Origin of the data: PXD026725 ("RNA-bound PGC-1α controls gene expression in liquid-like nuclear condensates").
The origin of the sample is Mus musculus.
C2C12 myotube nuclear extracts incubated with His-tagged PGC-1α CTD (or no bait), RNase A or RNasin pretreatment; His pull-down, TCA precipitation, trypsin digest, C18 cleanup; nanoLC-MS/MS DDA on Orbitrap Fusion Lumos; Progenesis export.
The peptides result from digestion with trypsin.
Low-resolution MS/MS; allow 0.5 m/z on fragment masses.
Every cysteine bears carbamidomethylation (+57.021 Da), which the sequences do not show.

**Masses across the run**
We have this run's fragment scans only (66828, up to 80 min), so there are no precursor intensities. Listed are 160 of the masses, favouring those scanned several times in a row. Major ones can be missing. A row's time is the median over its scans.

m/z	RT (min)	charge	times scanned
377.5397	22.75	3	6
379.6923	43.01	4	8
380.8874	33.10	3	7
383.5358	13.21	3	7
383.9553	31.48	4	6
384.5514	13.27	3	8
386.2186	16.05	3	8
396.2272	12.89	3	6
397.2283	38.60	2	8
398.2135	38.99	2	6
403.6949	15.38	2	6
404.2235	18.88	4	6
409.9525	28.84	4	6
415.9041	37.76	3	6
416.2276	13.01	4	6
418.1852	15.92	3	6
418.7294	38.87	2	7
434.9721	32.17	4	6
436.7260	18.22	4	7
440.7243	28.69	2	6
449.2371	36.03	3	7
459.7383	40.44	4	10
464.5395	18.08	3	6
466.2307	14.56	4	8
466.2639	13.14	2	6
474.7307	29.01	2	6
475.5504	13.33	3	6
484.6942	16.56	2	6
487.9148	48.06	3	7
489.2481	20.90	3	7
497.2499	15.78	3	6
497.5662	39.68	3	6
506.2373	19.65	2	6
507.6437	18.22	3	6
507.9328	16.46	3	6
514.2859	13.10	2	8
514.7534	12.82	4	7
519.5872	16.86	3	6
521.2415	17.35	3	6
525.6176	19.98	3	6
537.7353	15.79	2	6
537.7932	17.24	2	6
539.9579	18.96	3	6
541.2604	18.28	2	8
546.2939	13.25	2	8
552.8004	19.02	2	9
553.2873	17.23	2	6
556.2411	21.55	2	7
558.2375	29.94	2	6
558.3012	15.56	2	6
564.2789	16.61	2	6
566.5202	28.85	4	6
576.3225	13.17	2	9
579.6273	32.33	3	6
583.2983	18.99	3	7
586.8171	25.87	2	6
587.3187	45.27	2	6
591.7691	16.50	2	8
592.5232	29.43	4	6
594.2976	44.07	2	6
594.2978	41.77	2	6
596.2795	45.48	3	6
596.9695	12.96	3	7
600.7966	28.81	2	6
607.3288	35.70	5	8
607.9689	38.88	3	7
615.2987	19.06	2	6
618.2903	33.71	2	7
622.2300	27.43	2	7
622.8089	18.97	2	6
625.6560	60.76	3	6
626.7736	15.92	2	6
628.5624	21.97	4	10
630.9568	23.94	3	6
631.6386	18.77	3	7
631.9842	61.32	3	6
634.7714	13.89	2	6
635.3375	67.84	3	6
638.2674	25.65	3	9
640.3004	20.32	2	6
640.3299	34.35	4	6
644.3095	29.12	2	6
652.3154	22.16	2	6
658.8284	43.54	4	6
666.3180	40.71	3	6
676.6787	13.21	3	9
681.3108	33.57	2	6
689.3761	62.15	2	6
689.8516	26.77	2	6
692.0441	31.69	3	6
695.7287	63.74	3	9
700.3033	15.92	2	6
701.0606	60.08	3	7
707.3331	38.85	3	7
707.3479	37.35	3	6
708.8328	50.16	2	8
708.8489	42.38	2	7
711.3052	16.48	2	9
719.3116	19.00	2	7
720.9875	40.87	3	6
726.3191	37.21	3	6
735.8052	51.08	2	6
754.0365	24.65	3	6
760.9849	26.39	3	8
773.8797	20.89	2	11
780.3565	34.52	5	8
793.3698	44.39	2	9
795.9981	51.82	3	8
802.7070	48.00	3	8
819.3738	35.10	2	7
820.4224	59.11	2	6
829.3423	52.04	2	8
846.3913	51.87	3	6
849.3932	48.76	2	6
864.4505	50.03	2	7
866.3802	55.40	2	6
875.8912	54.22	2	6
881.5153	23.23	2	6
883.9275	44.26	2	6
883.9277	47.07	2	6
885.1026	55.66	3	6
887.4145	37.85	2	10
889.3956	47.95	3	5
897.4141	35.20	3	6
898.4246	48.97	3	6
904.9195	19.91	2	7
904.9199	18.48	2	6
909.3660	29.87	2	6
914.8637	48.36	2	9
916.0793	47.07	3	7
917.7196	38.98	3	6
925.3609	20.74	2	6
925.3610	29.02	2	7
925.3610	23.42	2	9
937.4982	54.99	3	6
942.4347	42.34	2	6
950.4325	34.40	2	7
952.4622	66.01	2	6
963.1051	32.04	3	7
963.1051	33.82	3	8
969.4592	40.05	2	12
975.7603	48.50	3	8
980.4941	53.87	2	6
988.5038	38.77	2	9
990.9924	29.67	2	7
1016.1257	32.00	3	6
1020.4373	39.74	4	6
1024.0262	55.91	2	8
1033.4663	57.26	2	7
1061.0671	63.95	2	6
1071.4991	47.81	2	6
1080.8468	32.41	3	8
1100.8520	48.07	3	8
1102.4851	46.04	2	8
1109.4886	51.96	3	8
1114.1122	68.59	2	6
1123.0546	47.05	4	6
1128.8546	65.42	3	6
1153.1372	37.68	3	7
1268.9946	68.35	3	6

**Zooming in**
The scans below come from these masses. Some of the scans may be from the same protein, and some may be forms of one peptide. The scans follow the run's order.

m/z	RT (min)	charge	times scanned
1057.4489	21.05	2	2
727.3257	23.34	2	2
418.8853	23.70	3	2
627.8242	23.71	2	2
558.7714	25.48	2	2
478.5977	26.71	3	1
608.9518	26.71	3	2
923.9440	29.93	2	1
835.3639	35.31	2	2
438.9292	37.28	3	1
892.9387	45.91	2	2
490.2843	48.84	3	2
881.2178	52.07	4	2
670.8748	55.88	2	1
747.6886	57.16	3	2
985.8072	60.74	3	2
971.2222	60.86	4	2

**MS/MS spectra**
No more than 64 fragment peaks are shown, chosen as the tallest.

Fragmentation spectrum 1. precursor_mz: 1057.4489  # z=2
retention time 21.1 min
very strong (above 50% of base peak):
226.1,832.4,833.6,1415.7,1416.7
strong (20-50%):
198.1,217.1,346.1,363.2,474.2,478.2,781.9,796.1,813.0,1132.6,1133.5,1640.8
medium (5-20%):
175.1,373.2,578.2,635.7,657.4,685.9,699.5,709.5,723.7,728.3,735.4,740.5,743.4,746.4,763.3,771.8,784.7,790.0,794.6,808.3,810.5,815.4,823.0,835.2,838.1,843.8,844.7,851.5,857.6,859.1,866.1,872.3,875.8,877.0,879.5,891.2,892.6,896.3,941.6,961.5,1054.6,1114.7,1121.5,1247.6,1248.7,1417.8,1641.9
What each peak is: y1 +R 175.1 | y3 +ST 363.2 | y4 +D 478.2 | y6 +QE 735.4 | y7 +P 832.4 | y8 +E 961.5 | y10 +GN 1132.6 | y11 +D 1247.6 | y13 +PA 1415.7 | y15 +PQ 1640.8 | b2 +TD 217.1 | b3 +E 346.1 | b4 +Q 474.2 | y7-NH3 815.4 | b6 or y13-H2O 2+ 699.5 | y10 M+1 1133.5 | y11 M+1 1248.7 | y13 M+1 1416.7 | y15 M+1 1641.9
Sequences that fit:
1. TDEQPQPADGNEPQEDSTR (confidence 0.99)
Protein: Zinc finger E-box-binding homeobox 1 (Zeb1, Q64318)

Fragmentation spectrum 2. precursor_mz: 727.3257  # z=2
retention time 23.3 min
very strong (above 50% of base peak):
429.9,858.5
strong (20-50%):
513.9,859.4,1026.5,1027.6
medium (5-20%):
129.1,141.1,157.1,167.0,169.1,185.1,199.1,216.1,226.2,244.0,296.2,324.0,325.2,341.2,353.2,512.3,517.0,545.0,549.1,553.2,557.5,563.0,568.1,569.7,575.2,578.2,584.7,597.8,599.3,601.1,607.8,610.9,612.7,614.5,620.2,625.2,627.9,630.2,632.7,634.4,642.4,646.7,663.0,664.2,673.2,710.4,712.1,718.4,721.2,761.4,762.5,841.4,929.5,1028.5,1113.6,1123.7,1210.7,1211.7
What each peak is: y7 761.4 | y8 +P 858.5 | y8 2+ 429.9 | y9 +A 929.5 | y10 +P 1026.5 | y10 2+ 513.9 | y11 +S 1113.6 | y11 2+ 557.5 | y12 +P 1210.7 | b2 +NE 244.0 | b3 +P 341.2 | y1-H2O 129.1 | y8-NH3 841.4 | b2-H2O 226.2 | b3-NH3 324.0 | b6-H2O 578.2 | a2 216.1 | p-H2O 2+ 718.4 | y8 M+1 859.4 | y10 M+1 1027.6 | y12 M+1 1211.7
Sequences that fit:
1. NEPSPAPPDSDAEK (confidence 0.99)
Protein: Nonsense-mediated mRNA decay factor SMG8 (Smg8, Q8VE18)

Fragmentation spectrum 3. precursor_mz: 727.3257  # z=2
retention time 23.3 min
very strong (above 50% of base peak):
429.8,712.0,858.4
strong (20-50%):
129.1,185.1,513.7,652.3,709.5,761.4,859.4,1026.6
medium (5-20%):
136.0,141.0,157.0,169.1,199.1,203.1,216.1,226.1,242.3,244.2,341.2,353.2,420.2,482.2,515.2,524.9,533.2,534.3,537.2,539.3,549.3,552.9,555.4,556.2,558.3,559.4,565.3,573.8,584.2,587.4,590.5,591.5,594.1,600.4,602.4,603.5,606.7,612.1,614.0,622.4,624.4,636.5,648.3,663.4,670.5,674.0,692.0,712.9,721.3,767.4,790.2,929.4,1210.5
The same precursor as scan 2 and at about the same time. The peaks in common include scan 2's b2, b3, y7, y8, y8 2+, y9, y10 and y12.
What each peak is: y5 549.3 | y7 +PD 761.4 | y8 +P 858.4 | y8 2+ 429.8 | y9 +A 929.4 | y10 +P 1026.6 | y12 +PS 1210.5 | y13 2+ +E 670.5 | b2 +NE 244.2 | b3 +P 341.2 | y1-H2O 129.1 | b2-H2O 226.1 | a2 216.1 | y8 M+1 859.4
Sequences that fit:
1. NEPSPAPPDSDAEK (confidence 0.99)
Protein: Nonsense-mediated mRNA decay factor SMG8 (Smg8, Q8VE18)

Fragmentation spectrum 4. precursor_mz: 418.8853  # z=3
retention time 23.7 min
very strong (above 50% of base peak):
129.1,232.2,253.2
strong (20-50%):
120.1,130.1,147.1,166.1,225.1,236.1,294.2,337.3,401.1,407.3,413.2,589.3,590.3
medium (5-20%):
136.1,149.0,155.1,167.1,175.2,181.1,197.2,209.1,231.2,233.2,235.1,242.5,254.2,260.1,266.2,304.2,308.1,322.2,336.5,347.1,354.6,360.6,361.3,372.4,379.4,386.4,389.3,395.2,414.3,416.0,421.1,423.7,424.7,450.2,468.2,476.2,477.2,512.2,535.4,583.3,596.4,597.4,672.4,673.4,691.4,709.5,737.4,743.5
What each peak is: y1 +K 147.1 | y2 +F 294.2 | y3 +L 407.3 | y4 +K 535.4 | y5 +H 672.4 | y6 +A 743.5 | y6 2+ 372.4 | b2 +DH 253.2 | b4 +CV 512.2 | b5 +A 583.3 | b6 2+ +H 360.6 | y1-H2O 129.1 | y3-H2O 389.3 | b2-H2O 235.1 | a2 225.1 | imm(F) 120.1
Sequences that fit:
1. DHCVAHKLFK (confidence 0.99)
Protein: Cytochrome b-c1 complex subunit 6, mitochondrial (Uqcrh, P99028)

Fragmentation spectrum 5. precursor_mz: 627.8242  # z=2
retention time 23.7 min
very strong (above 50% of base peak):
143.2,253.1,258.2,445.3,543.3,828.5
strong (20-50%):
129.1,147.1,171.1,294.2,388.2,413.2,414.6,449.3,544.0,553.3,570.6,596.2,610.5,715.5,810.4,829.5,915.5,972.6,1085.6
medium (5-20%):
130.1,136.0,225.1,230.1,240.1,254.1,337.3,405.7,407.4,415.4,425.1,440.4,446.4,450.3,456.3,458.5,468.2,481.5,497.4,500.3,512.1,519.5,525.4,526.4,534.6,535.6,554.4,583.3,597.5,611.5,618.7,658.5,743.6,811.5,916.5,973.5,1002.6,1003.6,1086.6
Same neutral mass as scan 4, at another charge and at about the same time. Shared peaks include scan 4's b2, b4, b5, y1, y2, y3 and y6.
What each peak is: y1 +K 147.1 | y2 +F 294.2 | y3 +L 407.4 | y6 +AHK 743.6 | y8 +CV 1002.6 | y9 2+ +H 570.6 | b2 +DH 253.1 | b3 +C 413.2 | b4 +V 512.1 | b5 +A 583.3 | y1-H2O 129.1 | a2 225.1 | p-H2O 2+ 618.7
Sequences that fit:
1. DHCVAHKLFK (confidence 0.99)
Protein: Cytochrome b-c1 complex subunit 6, mitochondrial (Uqcrh, P99028)

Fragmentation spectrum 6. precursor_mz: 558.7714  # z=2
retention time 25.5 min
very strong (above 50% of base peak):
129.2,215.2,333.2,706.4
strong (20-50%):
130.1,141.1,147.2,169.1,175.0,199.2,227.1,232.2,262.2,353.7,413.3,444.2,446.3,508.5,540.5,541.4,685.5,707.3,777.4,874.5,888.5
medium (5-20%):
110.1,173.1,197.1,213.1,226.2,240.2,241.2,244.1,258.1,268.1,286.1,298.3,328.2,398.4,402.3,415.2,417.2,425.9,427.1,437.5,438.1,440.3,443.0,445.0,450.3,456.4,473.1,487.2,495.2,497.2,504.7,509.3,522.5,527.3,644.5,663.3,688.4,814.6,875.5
What each peak is: y1 +K 147.2 | y6 706.4 | y6 2+ 353.7 | y7 +A 777.4 | y8 +P 874.5 | y1-H2O 129.2 | y6-H2O 688.4 | a2 215.2 | y6 M+1 707.3 | y8 M+1 875.5
Sequences that fit:
1. EIPAPTNSCK (confidence 0.99)
Protein: Zinc finger E-box-binding homeobox 1 (Zeb1, Q64318)

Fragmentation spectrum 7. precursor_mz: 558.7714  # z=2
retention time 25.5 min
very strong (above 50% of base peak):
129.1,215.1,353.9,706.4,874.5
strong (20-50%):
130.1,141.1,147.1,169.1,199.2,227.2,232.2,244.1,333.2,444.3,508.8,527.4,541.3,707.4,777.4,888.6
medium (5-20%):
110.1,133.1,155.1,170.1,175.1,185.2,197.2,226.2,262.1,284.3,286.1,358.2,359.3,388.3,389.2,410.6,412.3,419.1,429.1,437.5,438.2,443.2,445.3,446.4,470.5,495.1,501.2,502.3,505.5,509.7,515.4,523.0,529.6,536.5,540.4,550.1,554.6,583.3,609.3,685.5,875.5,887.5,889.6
The same precursor as scan 6 and at about the same time. The peaks in common include scan 6's y1, y6, y6 2+, y7 and y8.
What each peak is: y1 +K 147.1 | y6 706.4 | y6 2+ 353.9 | y7 +A 777.4 | y7 2+ 389.2 | y8 +P 874.5 | y1-H2O 129.1 | a2 215.1 | y5 or b6 609.3 | p-H2O 2+ 550.1 | y6 M+1 707.4 | y8 M+1 875.5
Sequences that fit:
1. EIPAPTNSCK (confidence 0.95)
Protein: Zinc finger E-box-binding homeobox 1 (Zeb1, Q64318)

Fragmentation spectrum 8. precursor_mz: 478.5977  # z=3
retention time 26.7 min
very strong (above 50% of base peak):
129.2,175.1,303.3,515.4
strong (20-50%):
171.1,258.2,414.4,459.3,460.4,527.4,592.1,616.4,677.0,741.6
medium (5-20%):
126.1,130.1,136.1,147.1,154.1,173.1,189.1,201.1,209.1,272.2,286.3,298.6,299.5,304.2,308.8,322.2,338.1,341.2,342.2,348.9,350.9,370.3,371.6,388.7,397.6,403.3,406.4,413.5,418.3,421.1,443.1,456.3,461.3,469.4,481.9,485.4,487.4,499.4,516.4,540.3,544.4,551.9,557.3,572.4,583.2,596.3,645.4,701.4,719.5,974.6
What each peak is: y1 +R 175.1 | y2 +K 303.3 | y3 +D 418.3 | y4 +P 515.4 | y4 2+ 258.2 | y5 +T 616.4 | y5 2+ 308.8 | y8 2+ +TTV 459.3 | y9 +G 974.6 | y10 2+ +K 551.9 | b7 719.5 | b2-H2O 201.1 | b9 2+ or b4 460.4 | y4 M+1 516.4
Sequences that fit:
1. MSLKGTTVTPDKR (confidence 0.99)
Protein: Proteasomal ubiquitin receptor ADRM1 (Adrm1, Q9JKV1)

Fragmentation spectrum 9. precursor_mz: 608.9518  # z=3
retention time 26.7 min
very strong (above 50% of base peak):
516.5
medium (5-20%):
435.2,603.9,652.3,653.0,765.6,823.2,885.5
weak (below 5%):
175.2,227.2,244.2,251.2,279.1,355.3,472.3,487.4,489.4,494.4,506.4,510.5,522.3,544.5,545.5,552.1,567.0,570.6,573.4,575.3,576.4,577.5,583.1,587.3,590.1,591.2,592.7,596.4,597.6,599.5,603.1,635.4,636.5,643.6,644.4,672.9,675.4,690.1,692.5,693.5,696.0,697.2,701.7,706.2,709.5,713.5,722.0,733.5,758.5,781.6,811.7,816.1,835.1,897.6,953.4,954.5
What each peak is: y1 +R 175.2 | y11 2+ 603.9 | y14 3+ +SRP 516.5 | b2 +YD 279.1 | b4 +SR 522.3 | b7 +PGG 733.5 | b9 +YG 953.4 | b11 2+ +YG 587.3 | y2-H2O 244.2 | y5-NH3 635.4 | y6-NH3 692.5 | y5 or y12 2+ 652.3 | y6-NH3 M+1 693.5 | b9 M+1 954.5
Sequences that fit:
1. YDSRPGGYGYGYGR[+14.0157]SR (confidence 0.80)
Protein: RNA-binding protein 3 (Rbm3, O89086), if the peptide is right

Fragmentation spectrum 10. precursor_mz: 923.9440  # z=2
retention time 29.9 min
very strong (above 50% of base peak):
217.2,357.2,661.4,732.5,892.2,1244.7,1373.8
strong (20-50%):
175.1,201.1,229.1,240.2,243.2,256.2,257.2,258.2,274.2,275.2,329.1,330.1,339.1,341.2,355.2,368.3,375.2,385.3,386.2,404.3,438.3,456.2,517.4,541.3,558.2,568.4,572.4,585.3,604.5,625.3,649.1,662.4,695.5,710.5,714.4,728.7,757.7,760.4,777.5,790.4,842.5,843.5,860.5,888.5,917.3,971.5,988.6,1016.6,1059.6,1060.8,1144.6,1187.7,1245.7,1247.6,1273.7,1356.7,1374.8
What each peak is: y2 +QK 275.2 | y3 +E 404.3 | y4 +L 517.4 | y5 +S 604.5 | y6 +G 661.4 | y7 +A 732.5 | y8 +Q 860.5 | y9 +Q 988.6 | y10 +A 1059.6 | y12 +GA 1187.7 | y13 +G 1244.7 | y14 +E 1373.8 | b2 +TD 217.2 | b3 +G 274.2 | b4 +T 375.2 | y7-H2O 714.4 | y8-H2O 842.5 | b3-H2O 256.2 | b4-H2O 357.2 | b5-H2O 456.2 | b6-H2O 585.3 | a9 760.4 | y6 M+1 662.4 | y10 M+1 1060.8 | y13 M+1 1245.7 | y14 M+1 1374.8
Sequences that fit:
1. TDGTVEGGAAQQAGSLEQK (confidence 0.99)
Protein: a variant or close relative of Zinc finger E-box-binding homeobox 1 (Zeb1, Q64318)

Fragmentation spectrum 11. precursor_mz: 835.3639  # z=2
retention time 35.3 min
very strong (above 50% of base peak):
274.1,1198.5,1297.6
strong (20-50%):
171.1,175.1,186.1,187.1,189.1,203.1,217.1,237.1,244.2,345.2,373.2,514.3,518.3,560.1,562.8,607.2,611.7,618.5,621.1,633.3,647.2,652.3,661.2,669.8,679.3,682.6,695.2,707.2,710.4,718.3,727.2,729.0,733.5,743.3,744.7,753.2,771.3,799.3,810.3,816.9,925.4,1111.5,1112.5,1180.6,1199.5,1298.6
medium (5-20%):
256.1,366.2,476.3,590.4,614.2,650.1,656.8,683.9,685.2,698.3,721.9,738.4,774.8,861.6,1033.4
What each peak is: y1 +R 175.1 | y4 +EVD 518.3 | y5 +E 647.2 | y6 +Y 810.3 | y7 +D 925.4 | y9 +GE 1111.5 | y10 +S 1198.5 | y11 +V 1297.6 | b2 +SE 217.1 | b3 +G 274.1 | b4 +V 373.2 | b3-H2O 256.1 | a2 189.1 | a4 345.2 | y9 M+1 1112.5 | y10 M+1 1199.5 | y11 M+1 1298.6
Sequences that fit:
1. SEGVVSGEDYEEVDR (confidence 0.99)
Protein: E3 ubiquitin-protein ligase ZNF598 (Znf598, Q80YR4)

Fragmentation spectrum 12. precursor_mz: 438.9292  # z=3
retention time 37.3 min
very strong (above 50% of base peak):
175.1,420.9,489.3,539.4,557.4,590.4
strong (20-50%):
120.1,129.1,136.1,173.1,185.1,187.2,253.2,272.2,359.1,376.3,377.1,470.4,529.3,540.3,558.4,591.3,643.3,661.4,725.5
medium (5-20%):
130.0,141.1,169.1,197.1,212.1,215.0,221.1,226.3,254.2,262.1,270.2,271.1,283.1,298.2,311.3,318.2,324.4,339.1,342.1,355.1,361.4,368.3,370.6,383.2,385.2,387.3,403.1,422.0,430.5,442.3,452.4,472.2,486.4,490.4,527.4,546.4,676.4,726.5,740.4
What each peak is: nothing assigned
Sequences that fit: no peptide assigned

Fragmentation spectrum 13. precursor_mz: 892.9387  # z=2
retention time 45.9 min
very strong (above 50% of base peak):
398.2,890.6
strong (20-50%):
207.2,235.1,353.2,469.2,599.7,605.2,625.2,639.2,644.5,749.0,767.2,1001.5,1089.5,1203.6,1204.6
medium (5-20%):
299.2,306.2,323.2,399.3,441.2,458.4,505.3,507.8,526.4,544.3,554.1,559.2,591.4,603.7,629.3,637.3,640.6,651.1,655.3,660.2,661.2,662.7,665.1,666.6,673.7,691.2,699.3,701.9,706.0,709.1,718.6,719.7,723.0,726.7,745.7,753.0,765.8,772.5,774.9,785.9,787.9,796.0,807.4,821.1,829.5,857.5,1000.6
What each peak is: y5 605.2 | y8 +PST 890.6 | y10 +AQ 1089.5 | y11 +N 1203.6 | y15 2+ 857.5 | b2 +AY 235.1 | b3 +Y 398.2 | b4 +A 469.2 | y9-NH3 1001.5 | a2 207.2 | a4 441.2 | b3 M+1 399.3 | y11 M+1 1204.6
Sequences that fit:
1. AYYALNAQPSTEELSK (confidence 0.99)
Protein: Zinc finger E-box-binding homeobox 1 (Zeb1, Q64318)

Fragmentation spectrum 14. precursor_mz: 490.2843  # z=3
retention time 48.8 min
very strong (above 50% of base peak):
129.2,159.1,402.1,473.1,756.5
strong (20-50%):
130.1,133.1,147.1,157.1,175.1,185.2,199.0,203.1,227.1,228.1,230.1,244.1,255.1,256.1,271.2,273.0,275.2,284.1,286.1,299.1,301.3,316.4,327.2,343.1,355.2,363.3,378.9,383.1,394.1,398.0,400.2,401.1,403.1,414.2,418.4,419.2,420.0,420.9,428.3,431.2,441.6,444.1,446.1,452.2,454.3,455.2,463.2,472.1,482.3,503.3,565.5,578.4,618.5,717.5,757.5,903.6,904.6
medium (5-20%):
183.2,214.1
What each peak is: y1 +K 147.1 | y2 +K 275.2 | y4 +GV 431.2 | y7 +PLD 756.5 | y7 2+ 378.9 | b2 +IA 185.2 | y1-H2O 129.2 | y4-NH3 414.2 | a2 157.1 | y7 M+1 757.5
Sequences that fit:
1. IADSVNLPLDGVKK (confidence 0.90)
Protein: Zinc finger E-box-binding homeobox 1 (Zeb1, Q64318)

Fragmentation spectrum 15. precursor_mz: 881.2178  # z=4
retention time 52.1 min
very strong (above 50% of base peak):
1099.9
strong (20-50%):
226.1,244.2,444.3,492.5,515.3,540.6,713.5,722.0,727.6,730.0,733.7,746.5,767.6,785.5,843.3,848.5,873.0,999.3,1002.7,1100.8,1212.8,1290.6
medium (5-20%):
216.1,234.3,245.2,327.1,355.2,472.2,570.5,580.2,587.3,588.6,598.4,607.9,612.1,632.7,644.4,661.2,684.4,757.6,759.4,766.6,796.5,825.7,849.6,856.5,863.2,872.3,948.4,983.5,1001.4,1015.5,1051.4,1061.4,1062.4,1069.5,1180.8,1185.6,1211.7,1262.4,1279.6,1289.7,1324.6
What each peak is: y2 +SK 234.3 | y4 +PL 444.3 | y5 +A 515.3 | y6 +E 644.4 | y7 +L 757.6 | y8 +V 856.5 | y14 2+ 713.5 | y19 2+ 1002.7 | y20 2+ +P 1051.4 | y21 2+ +P 1099.9 | y21 3+ 733.7 | y23 2+ +LL 1212.8 | b3 +VGS 244.2 | b6 +EKP 598.4 | b11 1001.4 | b13 +PL 1211.7 | b3-H2O 226.1 | b4-H2O 355.2 | b6-H2O 580.2 | b11-H2O 983.5 | a3 or y2-H2O 216.1 | b14 or b27-H2O 2+ 1324.6
Sequences that fit:
1. VGSEKPGATSSPLLPPDHTPKPSGAEQVLEAPLSK (confidence 0.99)
Protein: E3 ubiquitin-protein ligase ZNF598 (Znf598, Q80YR4)

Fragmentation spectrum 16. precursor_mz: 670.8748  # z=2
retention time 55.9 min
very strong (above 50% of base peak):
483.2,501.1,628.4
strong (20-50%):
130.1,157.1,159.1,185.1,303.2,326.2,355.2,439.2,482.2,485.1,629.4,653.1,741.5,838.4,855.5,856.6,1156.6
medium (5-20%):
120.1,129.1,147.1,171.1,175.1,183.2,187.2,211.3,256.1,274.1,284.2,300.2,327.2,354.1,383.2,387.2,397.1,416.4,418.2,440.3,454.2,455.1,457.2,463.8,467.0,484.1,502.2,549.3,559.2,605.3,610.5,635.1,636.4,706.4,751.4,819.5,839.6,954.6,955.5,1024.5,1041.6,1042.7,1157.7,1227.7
Relative to scan 14, the neutral mass is about 128.10 Da lighter. Shared peaks include that scan's b2 and y1. Shifted by that mass: scan 14's y4 to 303.2 (y3 here), y7 to 628.4 (y6 here).
What each peak is: y1 +K 147.1 | y3 +GV 303.2 | y4 +D 418.2 | y6 +PL 628.4 | y7 +L 741.5 | y8 +N 855.5 | y9 +V 954.6 | y10 +S 1041.6 | y11 +D 1156.6 | y12 +A 1227.7 | b2 +IA 185.1 | b3 +D 300.2 | b4 +S 387.2 | y1-H2O 129.1 | y1-NH3 130.1 | a2 157.1 | y6 M+1 629.4 | y8 M+1 856.6 | y11 M+1 1157.7
Sequences that fit:
1. IADSVNLPLDGVK (confidence 0.99)
Protein: Zinc finger E-box-binding homeobox 1 (Zeb1, Q64318)

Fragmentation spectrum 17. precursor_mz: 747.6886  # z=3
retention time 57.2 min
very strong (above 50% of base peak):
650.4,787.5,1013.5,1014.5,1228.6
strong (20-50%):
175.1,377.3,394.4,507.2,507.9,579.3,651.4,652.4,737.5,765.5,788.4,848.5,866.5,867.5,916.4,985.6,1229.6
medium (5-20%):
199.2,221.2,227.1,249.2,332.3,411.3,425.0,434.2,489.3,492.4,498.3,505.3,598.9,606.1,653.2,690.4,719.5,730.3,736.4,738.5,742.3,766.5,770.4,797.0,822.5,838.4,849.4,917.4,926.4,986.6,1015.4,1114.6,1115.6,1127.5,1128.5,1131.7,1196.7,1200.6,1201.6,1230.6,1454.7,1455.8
What each peak is: y1 +R 175.1 | y3 +AM 377.3 | y4 +D 492.4 | y5 +S 579.3 | y6 +A 650.4 | y7 +H 787.5 | y7 2+ 394.4 | y8 +E 916.4 | y9 +P 1013.5 | y10 +N 1127.5 | y11 +T 1228.6 | y16 3+ 598.9 | b5 505.3 | b6 +F 652.4 | b7 +I 765.5 | b8 +T 866.5 | b10 +FT 1114.6 | b13 +NPE 1454.7 | y7-NH3 770.4 | b2-NH3 227.1 | b8-H2O 848.5 | a7 737.5 | a9 985.6 | b9 2+ or y9 2+ 507.2 | b11-H2O 2+ or y11-H2O 2+ 606.1 | y6 M+1 651.4 | b6 M+1 653.2 | b7 M+1 766.5 | y7 M+1 788.4 | b8-H2O M+1 849.4 | b8 M+1 867.5 | y8 M+1 917.4 | y9 M+1 1014.5 | b10 M+1 1115.6 | y11 M+1 1229.6 | b13 M+1 1455.8
Sequences that fit:
1. SRGFGFITFTNPEHASDAMR (confidence 0.99)
Protein: RNA-binding protein 3 (Rbm3, O89086)

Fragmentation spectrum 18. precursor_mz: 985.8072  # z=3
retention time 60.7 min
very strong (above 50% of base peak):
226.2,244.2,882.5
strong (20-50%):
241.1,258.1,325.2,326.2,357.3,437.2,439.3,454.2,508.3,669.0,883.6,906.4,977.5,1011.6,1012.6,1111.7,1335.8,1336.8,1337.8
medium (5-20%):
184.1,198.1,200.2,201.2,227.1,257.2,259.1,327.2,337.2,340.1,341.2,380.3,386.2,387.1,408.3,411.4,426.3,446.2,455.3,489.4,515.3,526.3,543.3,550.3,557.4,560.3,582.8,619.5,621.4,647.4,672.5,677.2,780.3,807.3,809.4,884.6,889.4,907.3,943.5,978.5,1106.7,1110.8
What each peak is: y2 +PK 244.2 | y3 +L 357.3 | y5 +LS 557.4 | y6 +D 672.5 | y8 +PL 882.5 | y9 +E 1011.6 | y10 +V 1110.8 | y12 +PQ 1335.8 | b3 +NPQ 340.1 | b5 +GY 560.3 | b6 +S 647.4 | b7 +C 807.3 | b8 +V 906.4 | b9 +A 977.5 | y2-H2O 226.2 | y4-H2O 426.3 | b5-NH3 543.3 | b8-NH3 889.4 | a2 184.1 | y8 M+1 883.6 | b8 M+1 907.3 | b9 M+1 978.5 | y9 M+1 1012.6 | y12 M+1 1336.8
Sequences that fit:
1. NPQGYSCVAEGAQEEPQVEPLDLSLPK (confidence 0.99)
Protein: Zinc finger E-box-binding homeobox 1 (Zeb1, Q64318)

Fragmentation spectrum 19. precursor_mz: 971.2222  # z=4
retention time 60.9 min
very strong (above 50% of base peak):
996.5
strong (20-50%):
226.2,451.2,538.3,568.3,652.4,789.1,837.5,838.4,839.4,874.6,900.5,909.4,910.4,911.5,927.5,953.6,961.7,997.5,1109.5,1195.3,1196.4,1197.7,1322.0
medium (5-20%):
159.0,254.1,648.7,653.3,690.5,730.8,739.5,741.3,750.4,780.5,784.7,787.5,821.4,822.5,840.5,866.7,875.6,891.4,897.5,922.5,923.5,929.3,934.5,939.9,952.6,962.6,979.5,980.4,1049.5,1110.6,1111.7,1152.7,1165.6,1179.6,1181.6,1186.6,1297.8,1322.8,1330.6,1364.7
What each peak is: y4 451.2 | y4 2+ 226.2 | y5 +S 538.3 | y6 +N 652.4 | y7 +W 838.4 | y8 +A 909.4 | y9 +S 996.5 | y10 +I 1109.5 | b8 934.5 | b9 +D 1049.5 | b12 +FPA 1364.7 | b13 2+ +L 739.5 | b14 2+ +V 789.1 | b23 2+ 1195.3 | b26 2+ +PSS 1330.6 | y7-NH3 821.4 | y8-H2O 891.4 | b10-NH3 1179.6 | imm(W) 159.0 | y6 M+1 653.3 | y7 M+1 839.4 | y8 M+1 910.4 | y9 M+1 997.5 | y10 M+1 1110.6
Sequences that fit:
1. GKNTFQEEDFPALVSSAPKPSSAPSSLISAWNSGCSK (confidence 0.90)
Protein: E3 ubiquitin-protein ligase ZNF598 (Znf598, Q80YR4)

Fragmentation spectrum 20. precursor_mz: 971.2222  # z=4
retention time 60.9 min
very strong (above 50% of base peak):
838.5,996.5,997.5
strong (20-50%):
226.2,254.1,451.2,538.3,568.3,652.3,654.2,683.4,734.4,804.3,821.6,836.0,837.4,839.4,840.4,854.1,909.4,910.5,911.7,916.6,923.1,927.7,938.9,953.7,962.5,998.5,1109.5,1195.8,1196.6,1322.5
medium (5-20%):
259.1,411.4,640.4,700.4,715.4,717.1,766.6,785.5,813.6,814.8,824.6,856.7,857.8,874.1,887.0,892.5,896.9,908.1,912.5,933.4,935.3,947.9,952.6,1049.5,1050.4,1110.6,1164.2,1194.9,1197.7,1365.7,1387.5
The same precursor as scan 19 and at about the same time. Recurring here: that scan's y4, y4 2+, y5, y6, y7, y8, y9 and y10.
What each peak is: y4 451.2 | y4 2+ 226.2 | y5 +S 538.3 | y6 +N 652.3 | y7 +W 838.5 | y8 +A 909.4 | y9 +S 996.5 | y10 +I 1109.5 | b9 1049.5 | b27 2+ 1387.5 | b8-H2O 916.6 | y7 M+1 839.4 | y8 M+1 910.5 | y9 M+1 997.5 | y10 M+1 1110.6
Sequences that fit:
1. GKNTFQEEDFPALVSSAPKPSSAPSSLISAWNSGCSK (confidence 0.90)
Protein: E3 ubiquitin-protein ligase ZNF598 (Znf598, Q80YR4)

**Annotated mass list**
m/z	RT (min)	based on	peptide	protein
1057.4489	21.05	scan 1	TDEQPQPADGNEPQEDSTR	Zeb1
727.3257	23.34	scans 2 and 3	NEPSPAPPDSDAEK	Smg8
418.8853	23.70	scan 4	DHCVAHKLFK	Uqcrh
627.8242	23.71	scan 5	DHCVAHKLFK	Uqcrh
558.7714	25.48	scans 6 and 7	EIPAPTNSCK	Zeb1
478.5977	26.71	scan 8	MSLKGTTVTPDKR	Adrm1
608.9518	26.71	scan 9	YDSRPGGYGYGYGR[+14.0157]SR (uncertain)	Rbm3, if the peptide is right
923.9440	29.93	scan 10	TDGTVEGGAAQQAGSLEQK	a variant or close relative of Zeb1
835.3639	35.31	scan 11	SEGVVSGEDYEEVDR	Znf598
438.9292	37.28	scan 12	not assigned	-
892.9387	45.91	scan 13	AYYALNAQPSTEELSK	Zeb1
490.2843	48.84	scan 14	IADSVNLPLDGVKK	Zeb1
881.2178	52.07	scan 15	VGSEKPGATSSPLLPPDHTPKPSGAEQVLEAPLSK	Znf598
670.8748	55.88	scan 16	IADSVNLPLDGVK	Zeb1
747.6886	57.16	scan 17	SRGFGFITFTNPEHASDAMR	Rbm3
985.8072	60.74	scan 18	NPQGYSCVAEGAQEEPQVEPLDLSLPK	Zeb1
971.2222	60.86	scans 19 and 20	GKNTFQEEDFPALVSSAPKPSSAPSSLISAWNSGCSK	Znf598

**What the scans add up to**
- Scans 1, 6, 7, 10, 13, 14, 16 and 18: 7 peptides of Zinc finger E-box-binding homeobox 1 (Zeb1, Q64318) or of its close relatives.
- Scans 11, 15, 19 and 20: 3 peptides of E3 ubiquitin-protein ligase ZNF598 (Znf598, Q80YR4). These scans cover residues 295-309, 472-508 and 588-622 of its 908 residues.